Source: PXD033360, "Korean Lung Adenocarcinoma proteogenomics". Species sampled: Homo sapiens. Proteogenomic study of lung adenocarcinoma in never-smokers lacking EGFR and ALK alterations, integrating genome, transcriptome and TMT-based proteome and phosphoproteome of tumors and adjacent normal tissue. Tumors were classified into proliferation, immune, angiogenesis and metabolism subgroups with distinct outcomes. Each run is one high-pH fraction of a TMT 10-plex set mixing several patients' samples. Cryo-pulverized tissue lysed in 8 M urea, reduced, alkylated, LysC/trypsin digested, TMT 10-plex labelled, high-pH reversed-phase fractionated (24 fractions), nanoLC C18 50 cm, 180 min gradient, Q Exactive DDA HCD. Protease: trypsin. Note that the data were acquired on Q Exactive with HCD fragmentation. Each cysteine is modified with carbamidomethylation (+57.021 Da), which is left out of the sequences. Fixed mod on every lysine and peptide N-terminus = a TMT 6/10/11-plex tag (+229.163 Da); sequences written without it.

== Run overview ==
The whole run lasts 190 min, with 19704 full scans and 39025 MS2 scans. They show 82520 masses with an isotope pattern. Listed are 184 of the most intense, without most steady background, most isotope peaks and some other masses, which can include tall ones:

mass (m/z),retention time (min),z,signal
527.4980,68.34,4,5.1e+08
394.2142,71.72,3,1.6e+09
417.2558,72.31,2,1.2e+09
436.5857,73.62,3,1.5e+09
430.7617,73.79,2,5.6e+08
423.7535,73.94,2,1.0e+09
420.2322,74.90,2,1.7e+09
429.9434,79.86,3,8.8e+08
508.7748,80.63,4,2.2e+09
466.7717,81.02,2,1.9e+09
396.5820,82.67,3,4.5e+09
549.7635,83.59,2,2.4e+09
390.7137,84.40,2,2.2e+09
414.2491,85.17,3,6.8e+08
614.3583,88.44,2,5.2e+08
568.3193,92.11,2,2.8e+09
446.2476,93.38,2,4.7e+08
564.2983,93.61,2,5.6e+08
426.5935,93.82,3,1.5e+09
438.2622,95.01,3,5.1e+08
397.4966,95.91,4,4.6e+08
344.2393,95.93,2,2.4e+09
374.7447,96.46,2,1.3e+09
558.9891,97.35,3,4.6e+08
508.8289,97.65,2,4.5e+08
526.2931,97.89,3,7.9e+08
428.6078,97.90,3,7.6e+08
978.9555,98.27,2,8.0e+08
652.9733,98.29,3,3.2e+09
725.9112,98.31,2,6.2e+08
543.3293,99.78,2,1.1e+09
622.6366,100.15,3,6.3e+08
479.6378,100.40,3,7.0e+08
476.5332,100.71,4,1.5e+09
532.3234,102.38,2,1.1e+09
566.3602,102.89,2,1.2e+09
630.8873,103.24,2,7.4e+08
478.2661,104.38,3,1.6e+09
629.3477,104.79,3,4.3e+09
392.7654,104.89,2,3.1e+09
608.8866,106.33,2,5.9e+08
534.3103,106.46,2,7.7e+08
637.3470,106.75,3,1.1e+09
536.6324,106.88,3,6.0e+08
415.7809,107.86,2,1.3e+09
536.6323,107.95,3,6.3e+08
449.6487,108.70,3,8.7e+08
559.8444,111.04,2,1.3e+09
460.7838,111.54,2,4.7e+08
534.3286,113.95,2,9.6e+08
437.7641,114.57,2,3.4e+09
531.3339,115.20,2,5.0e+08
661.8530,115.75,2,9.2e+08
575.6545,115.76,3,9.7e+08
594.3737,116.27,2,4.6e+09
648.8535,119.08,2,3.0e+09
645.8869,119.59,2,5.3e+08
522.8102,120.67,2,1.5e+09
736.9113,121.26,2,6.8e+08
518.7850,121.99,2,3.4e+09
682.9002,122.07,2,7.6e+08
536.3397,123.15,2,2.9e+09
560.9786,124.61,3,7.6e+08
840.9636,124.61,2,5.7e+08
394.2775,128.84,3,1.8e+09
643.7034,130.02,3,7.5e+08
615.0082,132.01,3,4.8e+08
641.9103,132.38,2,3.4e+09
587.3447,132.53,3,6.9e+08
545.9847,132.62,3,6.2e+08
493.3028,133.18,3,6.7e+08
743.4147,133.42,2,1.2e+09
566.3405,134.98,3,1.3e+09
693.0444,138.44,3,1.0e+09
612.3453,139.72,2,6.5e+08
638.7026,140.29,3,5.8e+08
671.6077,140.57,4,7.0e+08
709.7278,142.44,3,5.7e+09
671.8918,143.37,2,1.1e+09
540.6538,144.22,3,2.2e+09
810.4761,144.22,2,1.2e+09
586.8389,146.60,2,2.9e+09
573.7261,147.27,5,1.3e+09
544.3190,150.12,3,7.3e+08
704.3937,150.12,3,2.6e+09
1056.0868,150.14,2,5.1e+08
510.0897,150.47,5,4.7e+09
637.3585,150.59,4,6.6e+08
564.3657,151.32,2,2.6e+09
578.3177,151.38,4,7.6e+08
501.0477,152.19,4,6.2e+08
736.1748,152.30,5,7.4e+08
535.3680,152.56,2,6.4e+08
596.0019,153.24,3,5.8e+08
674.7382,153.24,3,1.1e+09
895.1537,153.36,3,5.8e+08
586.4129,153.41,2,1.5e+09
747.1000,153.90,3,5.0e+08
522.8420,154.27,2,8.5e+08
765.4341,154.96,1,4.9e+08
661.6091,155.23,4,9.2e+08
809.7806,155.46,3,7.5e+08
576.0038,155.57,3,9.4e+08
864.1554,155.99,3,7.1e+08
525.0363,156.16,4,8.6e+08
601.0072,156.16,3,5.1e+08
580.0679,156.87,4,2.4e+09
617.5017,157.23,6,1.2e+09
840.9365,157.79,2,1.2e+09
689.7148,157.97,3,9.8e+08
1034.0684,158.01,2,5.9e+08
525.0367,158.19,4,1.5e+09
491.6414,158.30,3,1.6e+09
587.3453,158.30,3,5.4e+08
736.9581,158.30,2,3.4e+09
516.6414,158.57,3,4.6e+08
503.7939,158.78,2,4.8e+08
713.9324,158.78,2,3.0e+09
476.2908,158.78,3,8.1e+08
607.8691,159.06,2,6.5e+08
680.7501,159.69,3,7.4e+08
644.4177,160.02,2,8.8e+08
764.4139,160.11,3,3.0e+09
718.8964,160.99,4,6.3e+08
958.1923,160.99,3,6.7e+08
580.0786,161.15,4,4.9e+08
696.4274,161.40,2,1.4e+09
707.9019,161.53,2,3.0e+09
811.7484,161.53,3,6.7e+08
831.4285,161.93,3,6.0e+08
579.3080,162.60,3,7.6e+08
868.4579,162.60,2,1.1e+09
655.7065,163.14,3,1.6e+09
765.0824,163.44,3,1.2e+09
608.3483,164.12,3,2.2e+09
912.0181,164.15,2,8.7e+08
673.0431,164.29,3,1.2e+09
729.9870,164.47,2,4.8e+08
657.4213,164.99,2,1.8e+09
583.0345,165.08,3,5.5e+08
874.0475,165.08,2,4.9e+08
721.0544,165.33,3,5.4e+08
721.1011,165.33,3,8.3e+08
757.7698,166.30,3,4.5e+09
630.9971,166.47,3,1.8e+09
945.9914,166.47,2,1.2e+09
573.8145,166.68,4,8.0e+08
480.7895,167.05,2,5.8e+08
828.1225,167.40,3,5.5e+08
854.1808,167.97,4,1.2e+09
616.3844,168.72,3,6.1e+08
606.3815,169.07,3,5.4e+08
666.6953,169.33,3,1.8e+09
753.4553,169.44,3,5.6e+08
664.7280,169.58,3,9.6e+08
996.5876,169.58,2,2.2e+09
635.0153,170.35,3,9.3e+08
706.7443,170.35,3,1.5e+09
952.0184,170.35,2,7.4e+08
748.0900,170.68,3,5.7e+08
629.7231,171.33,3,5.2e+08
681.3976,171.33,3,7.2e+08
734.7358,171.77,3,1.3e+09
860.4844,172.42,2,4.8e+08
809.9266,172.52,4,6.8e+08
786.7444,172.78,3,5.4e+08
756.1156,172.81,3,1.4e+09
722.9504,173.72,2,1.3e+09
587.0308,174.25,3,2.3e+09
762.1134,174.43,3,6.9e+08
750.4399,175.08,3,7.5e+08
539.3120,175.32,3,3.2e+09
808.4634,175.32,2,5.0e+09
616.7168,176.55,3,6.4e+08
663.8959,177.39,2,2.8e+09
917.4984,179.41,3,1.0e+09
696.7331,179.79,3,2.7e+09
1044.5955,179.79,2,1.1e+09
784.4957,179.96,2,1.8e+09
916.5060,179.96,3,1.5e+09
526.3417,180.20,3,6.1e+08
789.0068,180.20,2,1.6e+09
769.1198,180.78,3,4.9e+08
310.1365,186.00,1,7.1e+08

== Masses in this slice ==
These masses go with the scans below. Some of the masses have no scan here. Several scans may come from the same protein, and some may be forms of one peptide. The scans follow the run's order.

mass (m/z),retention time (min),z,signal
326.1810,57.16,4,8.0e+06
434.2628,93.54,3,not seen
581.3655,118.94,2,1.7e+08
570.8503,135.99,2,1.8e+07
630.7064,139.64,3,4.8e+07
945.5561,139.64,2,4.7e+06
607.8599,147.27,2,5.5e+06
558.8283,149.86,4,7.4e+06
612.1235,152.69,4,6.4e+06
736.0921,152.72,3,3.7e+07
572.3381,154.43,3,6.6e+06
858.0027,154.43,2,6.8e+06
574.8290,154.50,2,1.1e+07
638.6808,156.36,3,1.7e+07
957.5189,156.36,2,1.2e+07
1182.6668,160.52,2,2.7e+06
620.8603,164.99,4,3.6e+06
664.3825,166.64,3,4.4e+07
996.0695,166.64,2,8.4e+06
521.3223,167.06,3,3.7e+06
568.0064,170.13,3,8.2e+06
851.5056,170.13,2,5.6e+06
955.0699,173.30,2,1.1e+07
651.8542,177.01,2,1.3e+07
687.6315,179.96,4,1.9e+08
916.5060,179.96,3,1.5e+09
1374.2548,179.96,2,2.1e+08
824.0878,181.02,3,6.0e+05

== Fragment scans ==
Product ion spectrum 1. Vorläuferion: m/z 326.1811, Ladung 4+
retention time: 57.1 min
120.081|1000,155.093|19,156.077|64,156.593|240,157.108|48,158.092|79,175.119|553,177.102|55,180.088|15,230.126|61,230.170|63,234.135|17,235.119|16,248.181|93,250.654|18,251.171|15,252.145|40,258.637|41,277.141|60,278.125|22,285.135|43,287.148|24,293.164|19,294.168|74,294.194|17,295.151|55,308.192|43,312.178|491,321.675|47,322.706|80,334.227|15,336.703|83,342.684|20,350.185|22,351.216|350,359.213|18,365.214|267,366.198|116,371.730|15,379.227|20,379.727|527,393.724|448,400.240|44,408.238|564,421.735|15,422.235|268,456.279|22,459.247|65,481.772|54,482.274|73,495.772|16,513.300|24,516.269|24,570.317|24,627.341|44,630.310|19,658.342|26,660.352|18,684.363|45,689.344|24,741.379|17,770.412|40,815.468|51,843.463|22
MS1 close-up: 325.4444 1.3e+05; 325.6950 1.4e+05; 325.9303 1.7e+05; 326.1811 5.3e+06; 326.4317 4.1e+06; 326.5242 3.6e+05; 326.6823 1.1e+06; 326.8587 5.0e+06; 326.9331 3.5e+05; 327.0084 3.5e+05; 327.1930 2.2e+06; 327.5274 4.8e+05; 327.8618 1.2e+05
Likeliest peptide: SR[Dimethyl]GGGGGGFHR (likely)
From: Splicing factor, proline- and glutamine-rich (SFPQ, P23246), if the peptide is right
Interpreted peaks: 120.081: immonium F; 156.593: y2 2+; 157.108: y1-H2O; 158.092: y1-NH3; 175.119: y1; 230.126: y3 2+; 230.170: intact tag; 251.171: b2 2+; 258.637: y4 2+; 285.135: int FH; 287.148: y5 2+; 294.168: y2-H2O; 295.151: y2-NH3; 308.192: b4 2+; 312.178: y2; 321.675: precursor-H2O 4+; 336.703: b5 2+; 365.214: b6 2+; 393.724: b7 2+; 422.235: b8 2+; 459.247: y3; 495.772: b9 2+; 516.269: y4; 630.310: y6; 815.468: a8; 843.463: b8

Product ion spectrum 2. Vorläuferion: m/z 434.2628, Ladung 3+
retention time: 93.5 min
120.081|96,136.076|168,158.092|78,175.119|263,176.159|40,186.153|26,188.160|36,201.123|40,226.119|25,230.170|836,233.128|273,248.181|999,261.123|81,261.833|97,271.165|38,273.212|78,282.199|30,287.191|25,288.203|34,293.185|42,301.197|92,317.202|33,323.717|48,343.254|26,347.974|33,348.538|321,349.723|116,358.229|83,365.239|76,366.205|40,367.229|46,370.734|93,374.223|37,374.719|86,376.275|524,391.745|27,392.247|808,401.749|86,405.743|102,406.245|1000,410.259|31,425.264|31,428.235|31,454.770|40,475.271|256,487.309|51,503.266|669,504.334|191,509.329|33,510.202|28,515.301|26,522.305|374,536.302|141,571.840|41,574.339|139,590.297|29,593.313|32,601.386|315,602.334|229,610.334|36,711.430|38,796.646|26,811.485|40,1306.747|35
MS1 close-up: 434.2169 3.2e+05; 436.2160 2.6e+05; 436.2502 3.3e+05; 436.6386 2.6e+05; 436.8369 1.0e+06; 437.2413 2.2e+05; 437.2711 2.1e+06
Likeliest peptide: SGEVPPQK as its M+1 isotope (confident)
From: Protein lin-7 homolog C (LIN7C, Q9NUP9)
Interpreted peaks: 230.170: intact tag; 301.197: y3 2+; 317.202: b1; 349.723: y4 2+; 374.223: b2; 376.275: y1; 454.770: y6-H2O 2+; 475.271: a3; 487.309: y2-NH3; 503.266: b3; 504.334: y2; 574.339: a4; 601.386: y3; 602.334: b4

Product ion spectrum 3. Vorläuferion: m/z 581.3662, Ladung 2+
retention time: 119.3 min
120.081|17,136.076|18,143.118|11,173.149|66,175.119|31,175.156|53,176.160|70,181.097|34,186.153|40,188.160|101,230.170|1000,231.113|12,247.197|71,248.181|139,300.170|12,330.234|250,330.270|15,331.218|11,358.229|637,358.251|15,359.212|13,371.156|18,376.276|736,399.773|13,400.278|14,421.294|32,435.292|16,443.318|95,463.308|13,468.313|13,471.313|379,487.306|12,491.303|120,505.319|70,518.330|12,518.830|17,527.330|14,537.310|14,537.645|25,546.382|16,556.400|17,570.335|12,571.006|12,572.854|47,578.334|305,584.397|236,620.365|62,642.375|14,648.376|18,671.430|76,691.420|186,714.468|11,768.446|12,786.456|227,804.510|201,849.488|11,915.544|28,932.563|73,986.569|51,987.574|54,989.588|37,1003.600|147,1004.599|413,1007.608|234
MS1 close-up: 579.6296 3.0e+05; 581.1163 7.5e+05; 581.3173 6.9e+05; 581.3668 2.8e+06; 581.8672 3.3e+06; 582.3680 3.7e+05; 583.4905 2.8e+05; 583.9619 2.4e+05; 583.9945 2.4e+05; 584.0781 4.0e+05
Likeliest peptide: AGLLSDK (likely)
From: Zinc transporter ZIP11 (SLC39A11, Q8N1S5), if the peptide is right
Interpreted peaks: 230.170: intact tag; 330.234: a2; 358.229: b2; 376.276: y1; 443.318: a3; 471.313: b3; 491.303: y2; 556.400: a4; 572.854: precursor-NH3 2+; 578.334: y3; 584.397: b4; 671.430: b5; 691.420: y4; 768.446: b6-H2O; 786.456: b6; 804.510: y5

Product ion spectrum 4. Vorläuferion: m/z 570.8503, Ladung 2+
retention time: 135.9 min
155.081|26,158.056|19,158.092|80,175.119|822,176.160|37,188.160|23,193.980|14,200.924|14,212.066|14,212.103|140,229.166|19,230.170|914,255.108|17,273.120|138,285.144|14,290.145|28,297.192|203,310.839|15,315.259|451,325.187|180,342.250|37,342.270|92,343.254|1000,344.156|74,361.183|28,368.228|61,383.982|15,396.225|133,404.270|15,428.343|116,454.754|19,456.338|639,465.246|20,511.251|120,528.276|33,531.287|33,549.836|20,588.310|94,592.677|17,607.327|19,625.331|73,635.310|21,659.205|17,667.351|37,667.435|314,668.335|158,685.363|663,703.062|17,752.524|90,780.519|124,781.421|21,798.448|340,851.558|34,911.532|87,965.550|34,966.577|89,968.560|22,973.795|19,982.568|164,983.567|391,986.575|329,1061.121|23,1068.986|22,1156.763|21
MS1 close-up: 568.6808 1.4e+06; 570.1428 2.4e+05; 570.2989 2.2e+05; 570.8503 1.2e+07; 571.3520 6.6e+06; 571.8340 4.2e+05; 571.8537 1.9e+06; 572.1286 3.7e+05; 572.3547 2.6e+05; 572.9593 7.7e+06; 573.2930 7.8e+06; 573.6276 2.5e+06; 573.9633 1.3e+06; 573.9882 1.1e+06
Likeliest peptide: IIPGGIADR (confident)
From: Protein lin-7 homolog C (LIN7C, Q9NUP9)
Interpreted peaks: 155.081: int PG; 158.092: y1-NH3; 175.119: y1; 212.103: int PGG; 230.170: intact tag; 273.120: y2-NH3; 290.145: y2; 315.259: a1; 325.187: int IPGG; 343.254: b1; 344.156: y3-NH3; 361.183: y3; 396.225: int PGGIA; 428.343: a2; 456.338: b2; 511.251: int PGGIAD; 531.287: y5; 588.310: y6; 667.351: y7-H2O; 667.435: b5; 668.335: y7-NH3; 685.363: y7; 752.524: a6; 780.519: b6; 781.421: y8-NH3; 798.448: y8; 851.558: b7; 966.577: b8

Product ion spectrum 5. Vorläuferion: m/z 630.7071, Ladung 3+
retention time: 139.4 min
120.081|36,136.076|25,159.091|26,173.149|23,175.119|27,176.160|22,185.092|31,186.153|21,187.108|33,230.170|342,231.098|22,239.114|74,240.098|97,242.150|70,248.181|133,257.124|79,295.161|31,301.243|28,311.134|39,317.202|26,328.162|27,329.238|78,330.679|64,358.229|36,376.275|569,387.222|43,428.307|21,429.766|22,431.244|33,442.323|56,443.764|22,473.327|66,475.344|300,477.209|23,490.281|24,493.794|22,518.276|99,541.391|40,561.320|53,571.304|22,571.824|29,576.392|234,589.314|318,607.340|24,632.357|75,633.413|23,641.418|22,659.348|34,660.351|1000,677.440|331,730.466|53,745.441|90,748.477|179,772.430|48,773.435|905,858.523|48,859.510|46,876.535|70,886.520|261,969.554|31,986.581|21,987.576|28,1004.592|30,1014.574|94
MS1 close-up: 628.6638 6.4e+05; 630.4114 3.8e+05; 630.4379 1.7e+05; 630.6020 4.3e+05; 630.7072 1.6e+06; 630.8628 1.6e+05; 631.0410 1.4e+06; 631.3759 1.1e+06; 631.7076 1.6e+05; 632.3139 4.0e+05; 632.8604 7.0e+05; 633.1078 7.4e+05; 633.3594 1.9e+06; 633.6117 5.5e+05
Likeliest peptide: SNSAALIQQATTVK (confident)
From: Large ribosomal subunit protein uL6 (RPL9, P32969)
Interpreted peaks: 230.170: intact tag; 242.150: int IQ; 257.124: int QQ; 317.202: b1; 328.162: int QQA; 376.275: y1; 429.766: y6-H2O 2+; 431.244: b2; 475.344: y2; 490.281: a3; 493.794: y7-H2O 2+; 518.276: b3; 561.320: a4; 571.304: b4-H2O; 576.392: y3; 589.314: b4; 632.357: a5; 660.351: b5; 677.440: y4; 730.466: y5-H2O; 745.441: a6; 748.477: y5; 773.435: b6; 858.523: y6-H2O; 859.510: y6-NH3; 876.535: y6; 886.520: b7; 986.581: y7-H2O; 1004.592: y7; 1014.574: b8

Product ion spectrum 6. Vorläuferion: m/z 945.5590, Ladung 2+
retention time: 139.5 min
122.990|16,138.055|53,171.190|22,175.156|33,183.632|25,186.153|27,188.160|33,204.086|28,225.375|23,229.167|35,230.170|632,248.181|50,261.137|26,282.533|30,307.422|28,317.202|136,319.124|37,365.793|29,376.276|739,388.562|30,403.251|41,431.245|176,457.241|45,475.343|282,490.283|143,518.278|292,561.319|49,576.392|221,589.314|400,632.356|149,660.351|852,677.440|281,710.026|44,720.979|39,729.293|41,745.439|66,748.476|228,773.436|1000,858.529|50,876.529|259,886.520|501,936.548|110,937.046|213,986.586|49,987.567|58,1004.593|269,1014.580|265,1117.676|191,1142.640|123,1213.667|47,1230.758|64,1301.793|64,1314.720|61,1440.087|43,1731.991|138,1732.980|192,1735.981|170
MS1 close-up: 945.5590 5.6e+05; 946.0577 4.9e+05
The same neutral mass as scan 5, at another charge and at about the same time. Shared peaks include that scan's b8, y1, y2, y3, y4, y5, y6 and y7.
Likeliest peptide: SNSAALIQQATTVK (confident)
From: Large ribosomal subunit protein uL6 (RPL9, P32969)
Interpreted peaks: 230.170: intact tag; 317.202: b1; 376.276: y1; 403.251: a2; 431.245: b2; 475.343: y2; 490.283: a3; 518.278: b3; 561.319: a4; 576.392: y3; 589.314: b4; 632.356: a5; 660.351: b5; 677.440: y4; 745.439: a6; 748.476: y5; 773.436: b6; 858.529: y6-H2O; 876.529: y6; 886.520: b7; 936.548: precursor-H2O 2+; 937.046: precursor-NH3 2+; 986.586: y7-H2O; 987.567: y7-NH3; 1004.593: y7; 1014.580: b8; 1117.676: y8; 1142.640: b9; 1213.667: b10; 1230.758: y9; 1301.793: y10; 1314.720: b11

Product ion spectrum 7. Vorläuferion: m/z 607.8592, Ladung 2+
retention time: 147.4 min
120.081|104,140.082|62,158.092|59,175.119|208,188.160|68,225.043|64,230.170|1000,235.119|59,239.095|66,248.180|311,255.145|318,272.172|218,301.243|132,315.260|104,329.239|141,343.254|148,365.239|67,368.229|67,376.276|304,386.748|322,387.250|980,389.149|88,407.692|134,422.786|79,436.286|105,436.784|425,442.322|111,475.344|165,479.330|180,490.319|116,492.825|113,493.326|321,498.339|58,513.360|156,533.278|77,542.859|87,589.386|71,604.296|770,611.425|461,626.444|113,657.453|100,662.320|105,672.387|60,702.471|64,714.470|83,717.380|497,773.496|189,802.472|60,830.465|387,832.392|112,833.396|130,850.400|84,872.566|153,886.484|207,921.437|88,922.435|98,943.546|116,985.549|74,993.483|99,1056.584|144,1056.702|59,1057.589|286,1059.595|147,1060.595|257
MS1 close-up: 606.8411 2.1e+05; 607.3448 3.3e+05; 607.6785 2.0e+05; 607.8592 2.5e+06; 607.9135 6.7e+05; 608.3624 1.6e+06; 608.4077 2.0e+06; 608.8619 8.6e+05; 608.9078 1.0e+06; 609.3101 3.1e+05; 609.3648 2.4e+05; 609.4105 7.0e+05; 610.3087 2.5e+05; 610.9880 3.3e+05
Likeliest peptide: VCDIILPR (confident)
From: Pre-mRNA-splicing factor 38A (PRPF38A, Q8NAV1)
Interpreted peaks: 158.092: y1-NH3; 175.119: y1; 230.170: intact tag; 255.145: y2-NH3; 272.172: y2; 301.243: a1; 329.239: b1; 368.229: y3-NH3; 389.149: int CDI; 498.339: y4; 604.296: b3; 611.425: y5; 717.380: b4; 802.472: a5; 830.465: b5; 886.484: y7; 943.546: b6

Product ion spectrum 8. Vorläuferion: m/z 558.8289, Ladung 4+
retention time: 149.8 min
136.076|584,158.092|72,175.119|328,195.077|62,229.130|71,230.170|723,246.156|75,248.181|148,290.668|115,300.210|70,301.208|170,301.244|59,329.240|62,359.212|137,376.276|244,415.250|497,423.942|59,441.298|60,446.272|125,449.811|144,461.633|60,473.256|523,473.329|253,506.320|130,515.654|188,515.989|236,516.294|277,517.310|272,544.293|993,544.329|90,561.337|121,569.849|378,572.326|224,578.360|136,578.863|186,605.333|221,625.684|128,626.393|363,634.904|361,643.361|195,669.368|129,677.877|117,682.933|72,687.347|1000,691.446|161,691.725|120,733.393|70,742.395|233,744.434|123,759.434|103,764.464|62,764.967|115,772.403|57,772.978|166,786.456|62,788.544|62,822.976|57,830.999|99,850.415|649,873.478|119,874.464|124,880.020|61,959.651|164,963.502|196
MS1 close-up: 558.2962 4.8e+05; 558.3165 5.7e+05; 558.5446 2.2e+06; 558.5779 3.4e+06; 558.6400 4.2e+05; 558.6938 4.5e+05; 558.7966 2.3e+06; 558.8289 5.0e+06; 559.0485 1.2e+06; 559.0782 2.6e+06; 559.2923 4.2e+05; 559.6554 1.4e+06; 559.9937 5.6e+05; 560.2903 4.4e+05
Likeliest peptide: ENVDYIIQELRRPK as its M+1 isotope (confident)
From: Vacuolar protein sorting-associated protein 45 (VPS45, Q9NRW7)
Interpreted peaks: 136.076: immonium Y; 230.170: intact tag; 300.210: y5 3+; 359.212: b1; 376.276: y1; 441.298: y5-NH3 2+; 449.811: y5 2+; 473.256: b2; 473.329: y2; 515.654: y10 3+; 515.989: y10 3+ isotope; 544.329: a3; 569.849: y7-NH3 2+; 572.326: b3; 578.360: y7 2+; 578.863: y7 2+ isotope; 626.393: y8-NH3 2+; 634.904: y8 2+; 682.933: y9-NH3 2+; 687.347: b4; 691.446: y9 2+; 744.434: precursor 3+; 764.464: y10-NH3 2+; 764.967: y10-NH3 2+ isotope; 772.978: y10 2+; 850.415: b5; 880.020: y12 2+; 963.502: b6

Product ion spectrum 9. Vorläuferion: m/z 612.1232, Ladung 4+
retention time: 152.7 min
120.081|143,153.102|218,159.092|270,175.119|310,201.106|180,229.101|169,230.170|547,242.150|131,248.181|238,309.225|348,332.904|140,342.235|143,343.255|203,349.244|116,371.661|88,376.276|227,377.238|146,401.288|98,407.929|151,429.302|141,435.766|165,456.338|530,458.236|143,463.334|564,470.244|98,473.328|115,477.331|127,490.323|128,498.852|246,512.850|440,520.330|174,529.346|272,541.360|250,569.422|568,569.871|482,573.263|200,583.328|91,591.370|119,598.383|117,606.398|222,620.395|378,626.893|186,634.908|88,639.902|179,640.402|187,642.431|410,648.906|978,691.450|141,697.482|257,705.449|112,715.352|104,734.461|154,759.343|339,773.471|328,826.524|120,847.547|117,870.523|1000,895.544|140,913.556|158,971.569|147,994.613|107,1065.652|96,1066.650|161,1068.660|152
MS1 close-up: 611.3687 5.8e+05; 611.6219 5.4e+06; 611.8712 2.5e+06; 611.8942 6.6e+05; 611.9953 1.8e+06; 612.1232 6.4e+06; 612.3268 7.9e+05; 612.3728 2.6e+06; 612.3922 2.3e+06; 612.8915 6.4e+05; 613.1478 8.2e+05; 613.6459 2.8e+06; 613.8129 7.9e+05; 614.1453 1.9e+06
Likeliest peptide: KLGM[Oxidation]IAGGTGITPMLQLIR as its M+1 isotope (likely)
From: NADH-cytochrome b5 reductase 1 (CYB5R1, Q9UHQ9), if the peptide is right
Interpreted peaks: 175.119: y1; 230.170: intact tag; 401.288: y3; 435.766: y7 2+; 529.346: y4; 642.431: y5; 773.471: y6; 870.523: y7; 971.569: y8; 1066.650: y9-H2O

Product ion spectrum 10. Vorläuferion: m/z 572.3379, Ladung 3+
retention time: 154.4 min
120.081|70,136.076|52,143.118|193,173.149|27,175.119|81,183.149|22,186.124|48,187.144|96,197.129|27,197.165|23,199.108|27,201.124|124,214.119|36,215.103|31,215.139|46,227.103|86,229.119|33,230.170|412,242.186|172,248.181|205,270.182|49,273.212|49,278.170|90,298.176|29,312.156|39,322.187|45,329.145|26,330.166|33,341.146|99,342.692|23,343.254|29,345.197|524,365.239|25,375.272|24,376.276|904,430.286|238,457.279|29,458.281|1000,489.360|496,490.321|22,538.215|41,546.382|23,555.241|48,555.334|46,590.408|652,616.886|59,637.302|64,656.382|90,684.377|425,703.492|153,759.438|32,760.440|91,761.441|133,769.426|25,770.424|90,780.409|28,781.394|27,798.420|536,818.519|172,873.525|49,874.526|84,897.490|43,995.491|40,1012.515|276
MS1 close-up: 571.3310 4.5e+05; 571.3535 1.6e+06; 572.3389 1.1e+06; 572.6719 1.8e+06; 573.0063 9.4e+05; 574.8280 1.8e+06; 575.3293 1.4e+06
Likeliest peptide: DIPENVDITLK (confident)
From: Large ribosomal subunit protein uL6 (RPL9, P32969)
Interpreted peaks: 186.124: int NV-CO; 187.144: int IT-CO; 197.129: int IT-H2O; 199.108: int PE-CO; 201.124: int DI-CO; 214.119: int NV; 215.103: int VD; 215.139: int IT; 227.103: int PE; 229.119: int DI; 230.170: intact tag; 312.156: int DIT-H2O; 329.145: int NVD; 330.166: int DIT; 341.146: int PEN; 345.197: b1; 376.276: y1; 430.286: a2; 458.281: b2; 489.360: y2; 555.241: int PENVD; 555.334: b3; 590.408: y3; 656.382: a4; 684.377: b4; 703.492: y4; 770.424: a5; 780.409: b5-H2O; 781.394: b5-NH3; 798.420: b5; 818.519: y5; 897.490: b6; 995.491: b7-NH3; 1012.515: b7

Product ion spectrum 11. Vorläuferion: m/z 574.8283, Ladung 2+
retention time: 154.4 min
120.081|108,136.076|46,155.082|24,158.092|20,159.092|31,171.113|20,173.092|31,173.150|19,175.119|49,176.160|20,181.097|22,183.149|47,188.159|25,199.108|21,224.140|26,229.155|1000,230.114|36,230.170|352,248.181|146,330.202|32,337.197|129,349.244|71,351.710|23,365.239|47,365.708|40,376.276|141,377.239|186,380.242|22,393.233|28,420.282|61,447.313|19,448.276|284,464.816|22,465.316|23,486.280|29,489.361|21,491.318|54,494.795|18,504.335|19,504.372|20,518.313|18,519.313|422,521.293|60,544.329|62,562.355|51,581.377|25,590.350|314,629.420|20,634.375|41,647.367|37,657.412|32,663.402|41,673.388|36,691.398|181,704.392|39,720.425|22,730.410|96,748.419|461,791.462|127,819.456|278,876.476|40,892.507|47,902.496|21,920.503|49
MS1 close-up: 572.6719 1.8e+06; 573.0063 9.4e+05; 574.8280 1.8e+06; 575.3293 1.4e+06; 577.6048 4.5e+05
Likeliest peptide: FAAATGATPI (confident)
From: Small ribosomal subunit protein uS2B (RPSA2, A0A8I5KQE6) (or a close relative)
Interpreted peaks: 120.081: immonium F; 155.082: int AT-H2O; 171.113: int TP-CO; 173.092: int AT; 181.097: int TP-H2O; 199.108: int TP; 229.155: y2; 230.114: int ATG; 230.170: intact tag; 330.202: y3; 349.244: a1; 377.239: b1; 420.282: a2; 448.276: b2; 491.318: a3; 519.313: b3; 562.355: a4; 590.350: b4; 663.402: a5; 673.388: b5-H2O; 691.398: b5; 720.425: a6; 730.410: b6-H2O; 748.419: b6; 791.462: a7; 819.456: b7; 892.507: a8; 902.496: b8-H2O; 920.503: b8

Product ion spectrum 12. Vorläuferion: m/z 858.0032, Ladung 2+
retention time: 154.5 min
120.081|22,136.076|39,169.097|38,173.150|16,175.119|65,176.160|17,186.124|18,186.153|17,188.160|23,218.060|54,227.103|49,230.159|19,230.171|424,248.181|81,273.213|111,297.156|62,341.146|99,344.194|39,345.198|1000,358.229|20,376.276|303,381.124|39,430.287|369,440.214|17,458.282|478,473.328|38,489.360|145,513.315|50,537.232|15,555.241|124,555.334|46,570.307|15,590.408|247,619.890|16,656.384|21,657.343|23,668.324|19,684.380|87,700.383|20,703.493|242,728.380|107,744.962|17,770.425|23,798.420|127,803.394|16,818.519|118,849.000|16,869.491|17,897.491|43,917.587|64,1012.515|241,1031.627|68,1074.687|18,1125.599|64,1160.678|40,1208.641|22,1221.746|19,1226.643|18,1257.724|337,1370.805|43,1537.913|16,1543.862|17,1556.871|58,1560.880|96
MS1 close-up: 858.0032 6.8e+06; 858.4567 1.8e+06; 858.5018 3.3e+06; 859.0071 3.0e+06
The same neutral mass as scan 10, in a different charge state and at about the same time. Recurring here: scan 10's b5, b6, b7, y1, y2, y3, y4 and y5.
Likeliest peptide: DIPENVDITLK (confident)
From: Large ribosomal subunit protein uL6 (RPL9, P32969)
Interpreted peaks: 227.103: int PE; 230.171: intact tag; 341.146: int PEN; 345.198: b1; 376.276: y1; 430.287: a2; 440.214: int PENV; 458.282: b2; 489.360: y2; 555.241: int PENVD; 555.334: b3; 590.408: y3; 656.384: a4; 668.324: int PENVDI; 684.380: b4; 703.493: y4; 770.425: a5; 798.420: b5; 818.519: y5; 849.000: precursor-H2O 2+; 869.491: a6; 897.491: b6; 917.587: y6; 1012.515: b7; 1031.627: y7; 1125.599: b8; 1160.678: y8; 1208.641: b9-H2O; 1226.643: b9; 1257.724: y9; 1370.805: y10

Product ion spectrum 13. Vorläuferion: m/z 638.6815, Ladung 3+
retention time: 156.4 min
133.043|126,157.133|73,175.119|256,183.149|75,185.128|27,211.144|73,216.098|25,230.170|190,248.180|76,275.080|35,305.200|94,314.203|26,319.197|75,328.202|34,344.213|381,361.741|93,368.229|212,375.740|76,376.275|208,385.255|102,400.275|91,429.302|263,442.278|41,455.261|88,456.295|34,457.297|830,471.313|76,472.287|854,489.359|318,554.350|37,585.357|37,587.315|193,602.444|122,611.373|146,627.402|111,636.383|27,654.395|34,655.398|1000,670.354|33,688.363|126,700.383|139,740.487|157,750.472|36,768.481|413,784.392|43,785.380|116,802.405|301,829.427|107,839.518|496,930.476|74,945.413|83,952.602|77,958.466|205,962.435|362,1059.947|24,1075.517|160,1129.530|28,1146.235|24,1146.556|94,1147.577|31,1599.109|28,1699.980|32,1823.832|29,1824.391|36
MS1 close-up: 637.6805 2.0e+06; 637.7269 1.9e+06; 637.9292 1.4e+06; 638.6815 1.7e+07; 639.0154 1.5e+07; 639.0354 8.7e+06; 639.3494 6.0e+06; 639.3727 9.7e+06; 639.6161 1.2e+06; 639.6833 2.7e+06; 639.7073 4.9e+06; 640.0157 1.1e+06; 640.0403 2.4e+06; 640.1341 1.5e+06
Likeliest peptide: NLPTIALCNTDSPLR (confident)
From: Small ribosomal subunit protein uS2B (RPSA2, A0A8I5KQE6) (or a close relative)
Interpreted peaks: 133.043: immonium C(cam); 157.133: int IA-CO; 175.119: y1; 183.149: int LP-CO; 185.128: int IA; 211.144: int LP; 216.098: int NT; 230.170: intact tag; 275.080: int CN; 344.213: b1; 368.229: y3-NH3; 385.255: y3; 429.302: a2; 455.261: y4-NH3; 457.297: b2; 472.287: y4; 554.350: b3; 587.315: y5; 627.402: a4; 655.398: b4; 670.354: y6-H2O; 688.363: y6; 740.487: a5; 750.472: b5-H2O; 768.481: b5; 784.392: y7-H2O; 785.380: y7-NH3; 802.405: y7; 839.518: b6; 945.413: y8-NH3; 952.602: b7; 962.435: y8; 1075.517: y9; 1129.530: y10-NH3; 1146.556: y10

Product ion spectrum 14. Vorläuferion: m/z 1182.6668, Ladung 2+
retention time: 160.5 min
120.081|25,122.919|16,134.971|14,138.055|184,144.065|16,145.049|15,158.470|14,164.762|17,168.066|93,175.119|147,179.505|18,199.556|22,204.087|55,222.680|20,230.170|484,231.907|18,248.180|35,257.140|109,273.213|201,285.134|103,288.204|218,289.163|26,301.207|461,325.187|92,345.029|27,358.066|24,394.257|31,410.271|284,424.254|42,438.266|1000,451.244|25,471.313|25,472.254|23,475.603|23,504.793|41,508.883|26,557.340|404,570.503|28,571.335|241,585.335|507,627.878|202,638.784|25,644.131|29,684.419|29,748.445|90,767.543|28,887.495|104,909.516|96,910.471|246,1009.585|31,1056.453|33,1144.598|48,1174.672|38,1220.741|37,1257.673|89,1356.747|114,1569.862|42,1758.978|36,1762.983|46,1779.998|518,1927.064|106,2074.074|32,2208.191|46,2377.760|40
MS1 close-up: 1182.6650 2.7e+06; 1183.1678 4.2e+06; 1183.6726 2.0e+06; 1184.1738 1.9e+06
Likeliest peptide: AHFPINVVIQENGSLVEIR (confident)
From: Large ribosomal subunit protein uL6 (RPL9, P32969)
Interpreted peaks: 120.081: immonium F; 175.119: y1; 230.170: intact tag; 257.140: int HF-CO; 273.213: a1; 285.134: int HF; 288.204: y2; 301.207: b1; 325.187: int PIN; 410.271: a2; 424.254: int PINV; 438.266: b2; 472.254: int FPIN; 557.340: a3; 585.335: b3; 887.495: y8; 909.516: b6; 1144.598: y10; 1220.741: b9; 1257.673: y11; 1356.747: y12; 1569.862: y14; 1762.983: y16-NH3; 1779.998: y16; 1927.064: y17

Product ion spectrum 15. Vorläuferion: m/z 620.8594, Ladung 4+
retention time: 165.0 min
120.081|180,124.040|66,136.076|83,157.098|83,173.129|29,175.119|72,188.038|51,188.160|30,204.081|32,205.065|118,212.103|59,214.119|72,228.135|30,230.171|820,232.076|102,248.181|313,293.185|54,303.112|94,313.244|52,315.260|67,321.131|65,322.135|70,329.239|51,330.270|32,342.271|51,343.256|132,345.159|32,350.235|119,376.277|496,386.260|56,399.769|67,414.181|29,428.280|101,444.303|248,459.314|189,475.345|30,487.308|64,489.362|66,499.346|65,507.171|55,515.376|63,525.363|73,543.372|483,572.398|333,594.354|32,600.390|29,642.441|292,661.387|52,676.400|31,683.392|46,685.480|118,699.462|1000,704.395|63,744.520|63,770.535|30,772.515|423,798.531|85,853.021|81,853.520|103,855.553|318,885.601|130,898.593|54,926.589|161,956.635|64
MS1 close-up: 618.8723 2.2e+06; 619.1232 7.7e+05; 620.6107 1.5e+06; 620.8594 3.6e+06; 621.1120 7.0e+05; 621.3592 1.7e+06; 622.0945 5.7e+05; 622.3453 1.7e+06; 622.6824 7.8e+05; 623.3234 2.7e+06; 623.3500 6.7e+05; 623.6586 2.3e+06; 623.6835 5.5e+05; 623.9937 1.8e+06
Likeliest peptide: ITVVGVGAVGM[Oxidation]ACAISILM[Oxidation]K (probable)
From: L-lactate dehydrogenase A chain (LDHA, P00338)
Interpreted peaks: 214.119: int GVG; 228.135: int VGA; 230.171: intact tag; 303.112: int ACA; 315.260: a1; 343.256: b1; 345.159: int CAI; 376.277: y1; 444.303: b2; 459.314: y2-CH4SO; 515.376: a3; 525.363: b3-H2O; 543.372: b3; 572.398: y3-CH4SO; 642.441: b4; 685.480: y4-CH4SO; 699.462: b5; 770.535: a6; 772.515: y5-CH4SO; 798.531: b6; 855.553: b7; 885.601: y6-CH4SO; 898.593: a8; 926.589: b8; 956.635: y7-CH4SO

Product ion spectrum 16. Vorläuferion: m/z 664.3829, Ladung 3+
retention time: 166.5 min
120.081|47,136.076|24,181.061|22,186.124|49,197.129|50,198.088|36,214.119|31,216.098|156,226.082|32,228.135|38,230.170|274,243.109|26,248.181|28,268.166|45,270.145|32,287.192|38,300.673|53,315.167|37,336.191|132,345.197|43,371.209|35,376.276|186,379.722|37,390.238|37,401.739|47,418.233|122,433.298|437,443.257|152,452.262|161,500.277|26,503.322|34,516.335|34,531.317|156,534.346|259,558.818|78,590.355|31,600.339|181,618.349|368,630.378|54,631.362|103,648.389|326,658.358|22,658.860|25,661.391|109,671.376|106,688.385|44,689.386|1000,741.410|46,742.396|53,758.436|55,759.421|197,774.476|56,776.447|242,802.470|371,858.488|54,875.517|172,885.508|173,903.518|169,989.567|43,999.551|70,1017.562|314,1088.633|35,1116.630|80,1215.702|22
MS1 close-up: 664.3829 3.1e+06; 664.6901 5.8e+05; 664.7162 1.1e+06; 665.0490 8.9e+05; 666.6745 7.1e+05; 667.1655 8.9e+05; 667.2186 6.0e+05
Likeliest peptide: GMLSAITNVVQNTGK (confident)
From: Protein NOXP20 (FAM114A1, Q8IWE2)
Interpreted peaks: 186.124: int NV-CO; 198.088: int TN-H2O; 214.119: int NV; 216.098: int TN; 228.135: int VQ; 230.170: intact tag; 243.109: int QN; 287.192: b1; 315.167: int TNV; 376.276: y1; 379.722: y5-H2O 2+; 390.238: a2; 418.233: b2; 433.298: y2; 503.322: a3; 516.335: y3-H2O; 531.317: b3; 534.346: y3; 590.355: a4; 600.339: b4-H2O; 618.349: b4; 630.378: y4-H2O; 631.362: y4-NH3; 648.389: y4; 661.391: a5; 671.376: b5-H2O; 689.386: b5; 758.436: y5-H2O; 759.421: y5-NH3; 774.476: a6; 776.447: y5; 802.470: b6; 858.488: y6-NH3; 875.517: y6; 885.508: b7-H2O; 903.518: b7; 989.567: a8; 999.551: b8-H2O; 1017.562: b8; 1088.633: y8; 1116.630: b9; 1215.702: b10

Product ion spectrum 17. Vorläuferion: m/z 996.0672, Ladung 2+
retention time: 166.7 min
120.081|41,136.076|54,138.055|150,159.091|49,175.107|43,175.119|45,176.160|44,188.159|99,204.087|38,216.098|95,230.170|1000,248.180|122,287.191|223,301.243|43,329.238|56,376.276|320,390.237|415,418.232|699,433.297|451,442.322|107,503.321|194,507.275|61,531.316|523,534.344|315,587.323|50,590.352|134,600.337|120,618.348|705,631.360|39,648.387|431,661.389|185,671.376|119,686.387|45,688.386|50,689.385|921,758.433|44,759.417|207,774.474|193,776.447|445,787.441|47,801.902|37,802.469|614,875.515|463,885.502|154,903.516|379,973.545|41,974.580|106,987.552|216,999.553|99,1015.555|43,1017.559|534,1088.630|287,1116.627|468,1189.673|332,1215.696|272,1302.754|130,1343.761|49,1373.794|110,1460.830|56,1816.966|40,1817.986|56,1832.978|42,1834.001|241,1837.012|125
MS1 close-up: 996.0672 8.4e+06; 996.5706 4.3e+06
Same neutral mass as scan 16, at another charge and at about the same time. Recurring here: scan 16's b10, y1, y2, y3, y4, y5, y6 and y8.
Likeliest peptide: GMLSAITNVVQNTGK (confident)
From: Protein NOXP20 (FAM114A1, Q8IWE2)
Interpreted peaks: 216.098: int TN; 230.170: intact tag; 287.191: b1; 376.276: y1; 390.237: a2; 418.232: b2; 433.297: y2; 503.321: a3; 531.316: b3; 534.344: y3; 590.352: a4; 600.337: b4-H2O; 618.348: b4; 631.360: y4-NH3; 648.387: y4; 661.389: a5; 671.376: b5-H2O; 689.385: b5; 758.433: y5-H2O; 759.417: y5-NH3; 774.474: a6; 776.447: y5; 802.469: b6; 875.515: y6; 885.502: b7-H2O; 903.516: b7; 974.580: y7; 987.552: precursor-NH3 2+; 999.553: b8-H2O; 1017.559: b8; 1088.630: y8; 1116.627: b9; 1189.673: y9; 1215.696: b10; 1302.754: y10; 1343.761: b11; 1373.794: y11; 1460.830: y12

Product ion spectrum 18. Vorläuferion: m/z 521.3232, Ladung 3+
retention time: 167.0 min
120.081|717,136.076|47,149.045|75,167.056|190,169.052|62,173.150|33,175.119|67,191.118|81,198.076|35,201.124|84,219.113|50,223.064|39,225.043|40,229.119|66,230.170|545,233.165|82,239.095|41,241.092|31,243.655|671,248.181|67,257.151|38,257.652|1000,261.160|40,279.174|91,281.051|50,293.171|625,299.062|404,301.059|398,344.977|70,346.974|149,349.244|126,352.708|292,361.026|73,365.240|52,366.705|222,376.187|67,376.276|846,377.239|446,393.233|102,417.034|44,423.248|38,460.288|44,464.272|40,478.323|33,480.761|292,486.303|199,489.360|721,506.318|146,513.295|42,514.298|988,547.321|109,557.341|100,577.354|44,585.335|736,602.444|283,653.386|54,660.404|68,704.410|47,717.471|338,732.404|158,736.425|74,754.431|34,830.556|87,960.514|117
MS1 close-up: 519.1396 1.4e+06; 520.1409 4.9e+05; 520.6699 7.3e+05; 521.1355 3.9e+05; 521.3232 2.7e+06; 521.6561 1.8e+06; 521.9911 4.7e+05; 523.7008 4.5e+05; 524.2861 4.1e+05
Likeliest peptide: FHAFLDLLK (confident)
From: Centrosomal protein of 78 kDa (CEP78, Q5JTW2)
Interpreted peaks: 120.081: immonium F; 191.118: int AF-CO; 201.124: int LD-CO; 219.113: int AF; 229.119: int LD; 230.170: intact tag; 233.165: int FL-CO; 257.652: b2 2+; 261.160: int FL; 293.171: b3 2+; 349.244: a1; 366.705: b4 2+; 376.187: int FLD; 376.276: y1; 377.239: b1; 423.248: b5 2+; 480.761: b6 2+; 486.303: a2; 489.360: y2; 514.298: b2; 557.341: a3; 585.335: b3; 602.444: y3; 704.410: a4; 717.471: y4; 732.404: b4; 830.556: y5; 960.514: b6

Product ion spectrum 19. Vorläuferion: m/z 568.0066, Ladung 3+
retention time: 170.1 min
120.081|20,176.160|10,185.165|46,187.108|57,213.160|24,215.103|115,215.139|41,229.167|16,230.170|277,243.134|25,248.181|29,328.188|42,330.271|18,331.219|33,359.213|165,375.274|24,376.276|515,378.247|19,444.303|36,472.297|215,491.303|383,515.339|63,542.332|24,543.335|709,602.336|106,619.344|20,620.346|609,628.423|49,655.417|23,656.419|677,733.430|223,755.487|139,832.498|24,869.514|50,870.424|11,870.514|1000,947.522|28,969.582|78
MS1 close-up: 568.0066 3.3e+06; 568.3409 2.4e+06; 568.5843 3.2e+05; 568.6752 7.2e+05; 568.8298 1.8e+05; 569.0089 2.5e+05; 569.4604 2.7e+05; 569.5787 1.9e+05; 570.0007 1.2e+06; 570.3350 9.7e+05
Likeliest peptide: ELALVDVIEDK (likely); alternatively ELALVDVLEDK (unlikely)
These differ only by I and L, which have the same mass.
From: L-lactate dehydrogenase A chain (LDHA, P00338) (or a close relative)
Interpreted peaks (first sequence): 185.165: int LV-CO; 187.108: int VD-CO; 213.160: int LV; 215.103: int VD; 215.139: int IE-CO; 230.170: intact tag; 243.134: int IE; 328.188: int LVD; 331.219: a1; 359.213: b1; 376.276: y1; 444.303: a2; 472.297: b2; 491.303: y2; 515.339: a3; 543.335: b3; 602.336: y3-H2O; 620.346: y3; 628.423: a4; 656.419: b4; 733.430: y4; 755.487: b5; 832.498: y5; 870.514: b6; 947.522: y6; 969.582: b7

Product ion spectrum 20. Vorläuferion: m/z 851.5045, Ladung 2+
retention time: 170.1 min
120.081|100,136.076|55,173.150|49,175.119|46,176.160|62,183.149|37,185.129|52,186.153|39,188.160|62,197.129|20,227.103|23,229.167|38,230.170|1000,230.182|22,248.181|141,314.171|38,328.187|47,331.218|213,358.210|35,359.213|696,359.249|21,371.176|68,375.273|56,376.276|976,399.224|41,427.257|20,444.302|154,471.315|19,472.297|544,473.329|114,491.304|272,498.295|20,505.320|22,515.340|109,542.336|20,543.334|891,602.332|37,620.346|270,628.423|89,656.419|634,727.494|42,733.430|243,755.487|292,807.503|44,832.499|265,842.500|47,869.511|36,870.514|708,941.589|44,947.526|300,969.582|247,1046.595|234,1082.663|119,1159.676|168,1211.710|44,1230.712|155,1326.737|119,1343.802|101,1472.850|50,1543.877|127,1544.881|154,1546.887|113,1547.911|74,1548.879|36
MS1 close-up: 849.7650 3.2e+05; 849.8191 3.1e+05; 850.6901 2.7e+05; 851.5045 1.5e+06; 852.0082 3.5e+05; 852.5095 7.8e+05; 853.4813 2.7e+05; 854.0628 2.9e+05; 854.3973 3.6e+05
Likeliest peptide: ELALVDVIEDK (likely); alternatively ELALVDVLEDK (unlikely)
These differ only by I and L, which have the same mass.
From: L-lactate dehydrogenase A chain (LDHA, P00338) (or a close relative)
Interpreted peaks (first sequence): 185.129: int LA; 230.170: intact tag; 314.171: int VDV; 328.187: int LVD; 331.218: a1; 359.213: b1; 359.249: y1-NH3; 376.276: y1; 399.224: int ALVD; 427.257: int LVDV; 444.302: a2; 472.297: b2; 491.304: y2; 515.340: a3; 543.334: b3; 602.332: y3-H2O; 620.346: y3; 628.423: a4; 656.419: b4; 727.494: a5; 733.430: y4; 755.487: b5; 832.499: y5; 842.500: precursor-H2O 2+; 870.514: b6; 941.589: a7; 947.526: y6; 969.582: b7; 1046.595: y7; 1082.663: b8; 1159.676: y8; 1211.710: b9; 1230.712: y9; 1326.737: b10; 1343.802: y10

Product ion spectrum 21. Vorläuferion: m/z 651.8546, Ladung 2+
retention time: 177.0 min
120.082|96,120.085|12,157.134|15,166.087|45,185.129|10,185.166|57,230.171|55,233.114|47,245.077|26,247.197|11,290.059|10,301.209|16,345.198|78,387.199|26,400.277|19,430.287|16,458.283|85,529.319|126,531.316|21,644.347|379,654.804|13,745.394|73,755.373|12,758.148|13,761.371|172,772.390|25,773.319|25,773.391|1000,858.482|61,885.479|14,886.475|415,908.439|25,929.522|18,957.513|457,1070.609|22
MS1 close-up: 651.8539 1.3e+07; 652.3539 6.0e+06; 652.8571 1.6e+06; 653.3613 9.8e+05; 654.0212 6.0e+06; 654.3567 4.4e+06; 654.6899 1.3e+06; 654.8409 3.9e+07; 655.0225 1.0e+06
Likeliest peptide: DLADELALVD (confident)
From: L-lactate dehydrogenase A chain (LDHA, P00338) (or a close relative)
Interpreted peaks: 157.134: int LA-CO; 185.129: int LA; 230.171: intact tag; 233.114: y2; 245.077: int DE; 345.198: b1; 430.287: a2; 458.283: b2; 529.319: b3; 644.347: b4; 745.394: a5; 755.373: b5-H2O; 773.391: b5; 858.482: a6; 886.475: b6; 929.522: a7; 957.513: b7

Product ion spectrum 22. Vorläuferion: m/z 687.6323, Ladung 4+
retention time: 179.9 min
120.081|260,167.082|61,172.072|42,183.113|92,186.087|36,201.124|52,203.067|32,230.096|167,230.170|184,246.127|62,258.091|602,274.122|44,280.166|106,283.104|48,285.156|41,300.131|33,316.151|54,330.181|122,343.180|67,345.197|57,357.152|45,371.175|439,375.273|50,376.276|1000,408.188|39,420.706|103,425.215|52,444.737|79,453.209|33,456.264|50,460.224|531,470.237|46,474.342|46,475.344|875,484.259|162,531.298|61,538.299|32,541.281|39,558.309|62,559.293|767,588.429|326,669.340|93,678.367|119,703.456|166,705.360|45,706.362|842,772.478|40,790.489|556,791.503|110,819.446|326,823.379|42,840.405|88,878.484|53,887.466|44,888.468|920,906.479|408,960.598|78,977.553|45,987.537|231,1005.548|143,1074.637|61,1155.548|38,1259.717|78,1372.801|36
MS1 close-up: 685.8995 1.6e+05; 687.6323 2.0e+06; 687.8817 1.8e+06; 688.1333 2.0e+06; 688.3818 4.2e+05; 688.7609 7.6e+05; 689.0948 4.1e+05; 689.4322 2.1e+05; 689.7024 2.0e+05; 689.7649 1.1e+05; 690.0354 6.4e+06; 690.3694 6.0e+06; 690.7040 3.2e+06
Likeliest peptide: DDVFLSVPCILGQNGISDLVK (confident)
From: L-lactate dehydrogenase A chain (LDHA, P00338)
Interpreted peaks: 120.081: immonium F; 172.072: int NG; 183.113: int LS-H2O; 186.087: int GQ; 201.124: int LS; 203.067: int SD; 230.096: int PC-CO; 230.170: intact tag; 246.127: int CI-CO; 258.091: int PC; 274.122: int CI; 285.156: int NGI; 300.131: int GQN; 316.151: int ISD; 345.197: b1; 357.152: int GQNG; 371.175: int PCI; 376.276: y1; 460.224: b2; 475.344: y2; 484.259: int PCIL; 531.298: a3; 541.281: b3-H2O; 559.293: b3; 588.429: y3; 669.340: int PCILGQ; 678.367: a4; 703.456: y4; 706.362: b4; 772.478: y5-H2O; 790.489: y5; 819.446: b5; 878.484: a6; 888.468: b6-H2O; 906.479: b6; 960.598: y7; 977.553: a7; 987.537: b7-H2O; 1005.548: b7; 1074.637: y8; 1259.717: y10; 1372.801: y11

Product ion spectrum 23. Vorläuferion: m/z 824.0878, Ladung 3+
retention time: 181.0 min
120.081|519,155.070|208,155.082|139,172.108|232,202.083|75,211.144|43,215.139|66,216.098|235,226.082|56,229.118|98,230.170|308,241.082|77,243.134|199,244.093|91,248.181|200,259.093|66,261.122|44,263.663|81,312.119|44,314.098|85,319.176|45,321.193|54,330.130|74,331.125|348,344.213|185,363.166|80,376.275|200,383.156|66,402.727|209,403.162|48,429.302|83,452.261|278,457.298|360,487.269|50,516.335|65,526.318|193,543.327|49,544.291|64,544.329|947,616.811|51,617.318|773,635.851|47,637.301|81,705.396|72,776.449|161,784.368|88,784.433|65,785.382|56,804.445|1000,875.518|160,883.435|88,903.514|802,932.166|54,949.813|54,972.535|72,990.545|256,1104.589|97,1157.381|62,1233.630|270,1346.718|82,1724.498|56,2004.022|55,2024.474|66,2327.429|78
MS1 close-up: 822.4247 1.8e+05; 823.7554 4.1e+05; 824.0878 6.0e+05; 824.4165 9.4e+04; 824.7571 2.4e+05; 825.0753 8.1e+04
Likeliest peptide: NLSPYVSNELLEEAFSQFGP (probable)
From: Splicing factor, proline- and glutamine-rich (SFPQ, P23246)
Interpreted peaks: 120.081: immonium F; 155.082: y2-H2O; 202.083: int SN; 215.139: int EL-CO; 216.098: int SQ; 226.082: int NE-H2O; 230.170: intact tag; 241.082: int EE-H2O; 243.134: int EL; 244.093: int NE; 259.093: int EE; 261.122: int PY; 312.119: int EEA-H2O; 330.130: int EEA; 331.125: int SNE; 344.213: b1; 363.166: int FSQ; 429.302: a2; 457.298: b2; 516.335: a3; 526.318: b3-H2O; 544.329: b3; 776.449: a5; 804.445: b5; 875.518: a6; 903.514: b6; 972.535: b7-H2O; 990.545: b7; 1104.589: b8; 1233.630: b9; 1346.718: b10

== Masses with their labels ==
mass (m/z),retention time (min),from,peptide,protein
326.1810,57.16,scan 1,SR[Dimethyl]GGGGGGFHR (uncertain),"SFPQ, if the peptide is right"
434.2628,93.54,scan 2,SGEVPPQK as its M+1 isotope,LIN7C
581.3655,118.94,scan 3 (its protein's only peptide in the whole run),AGLLSDK (uncertain),"SLC39A11, if the peptide is right (rests on one peptide)"
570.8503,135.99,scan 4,IIPGGIADR,LIN7C
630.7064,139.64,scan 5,SNSAALIQQATTVK,RPL9
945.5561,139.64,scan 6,SNSAALIQQATTVK,RPL9
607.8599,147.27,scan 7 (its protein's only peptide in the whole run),VCDIILPR,PRPF38A (rests on one peptide)
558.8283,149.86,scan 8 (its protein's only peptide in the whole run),ENVDYIIQELRRPK as its M+1 isotope,VPS45 (rests on one peptide)
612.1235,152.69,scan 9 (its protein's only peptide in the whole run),KLGM[Oxidation]IAGGTGITPMLQLIR as its M+1 isotope (uncertain),"CYB5R1, if the peptide is right (rests on one peptide)"
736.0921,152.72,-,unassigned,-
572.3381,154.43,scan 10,DIPENVDITLK,RPL9
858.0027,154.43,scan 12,DIPENVDITLK,RPL9
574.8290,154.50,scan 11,FAAATGATPI,RPSA2 (or a close relative)
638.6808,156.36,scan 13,NLPTIALCNTDSPLR,RPSA2 (or a close relative)
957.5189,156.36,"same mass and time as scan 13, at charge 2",NLPTIALCNTDSPLR,RPSA2 (or a close relative)
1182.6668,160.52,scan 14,AHFPINVVIQENGSLVEIR,RPL9
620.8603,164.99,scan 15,ITVVGVGAVGM[Oxidation]ACAISILM[Oxidation]K,LDHA
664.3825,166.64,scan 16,GMLSAITNVVQNTGK,FAM114A1
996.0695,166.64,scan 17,GMLSAITNVVQNTGK,FAM114A1
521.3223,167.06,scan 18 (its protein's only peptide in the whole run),FHAFLDLLK,CEP78 (rests on one peptide)
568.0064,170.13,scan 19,ELALVDVIEDK (I or L uncertain),LDHA (or a close relative)
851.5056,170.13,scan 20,ELALVDVIEDK (I or L uncertain),LDHA (or a close relative)
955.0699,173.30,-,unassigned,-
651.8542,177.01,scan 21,DLADELALVD,LDHA (or a close relative)
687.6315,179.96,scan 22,DDVFLSVPCILGQNGISDLVK,LDHA
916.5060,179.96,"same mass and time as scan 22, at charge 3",DDVFLSVPCILGQNGISDLVK,LDHA
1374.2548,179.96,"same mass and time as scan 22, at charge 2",DDVFLSVPCILGQNGISDLVK,LDHA
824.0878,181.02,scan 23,NLSPYVSNELLEEAFSQFGP,SFPQ

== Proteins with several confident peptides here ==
- Scans 2 and 4: 2 peptides of Protein lin-7 homolog C (LIN7C, Q9NUP9). These scans cover residues 27-34 and 122-130 of its 197 residues.
- Scans 5, 6, 10, 12 and 14: 3 peptides of Large ribosomal subunit protein uL6 (RPL9, P32969). These scans cover residues 11-21, 97-115 and 155-168 of its 192 residues.
- Scans 11 and 13: 2 peptides of Small ribosomal subunit protein uS2B (RPSA2, A0A8I5KQE6). These scans cover residues 90-99 and 141-155 of its 295 residues. Each could also come from a close relative.
- Scans 15, 19, 20, 21 and 22: 4 peptides of L-lactate dehydrogenase A chain (LDHA, P00338). These scans cover residues 23-57 and 285-305 of its 332 residues. 2 of the peptides could also come from a close relative.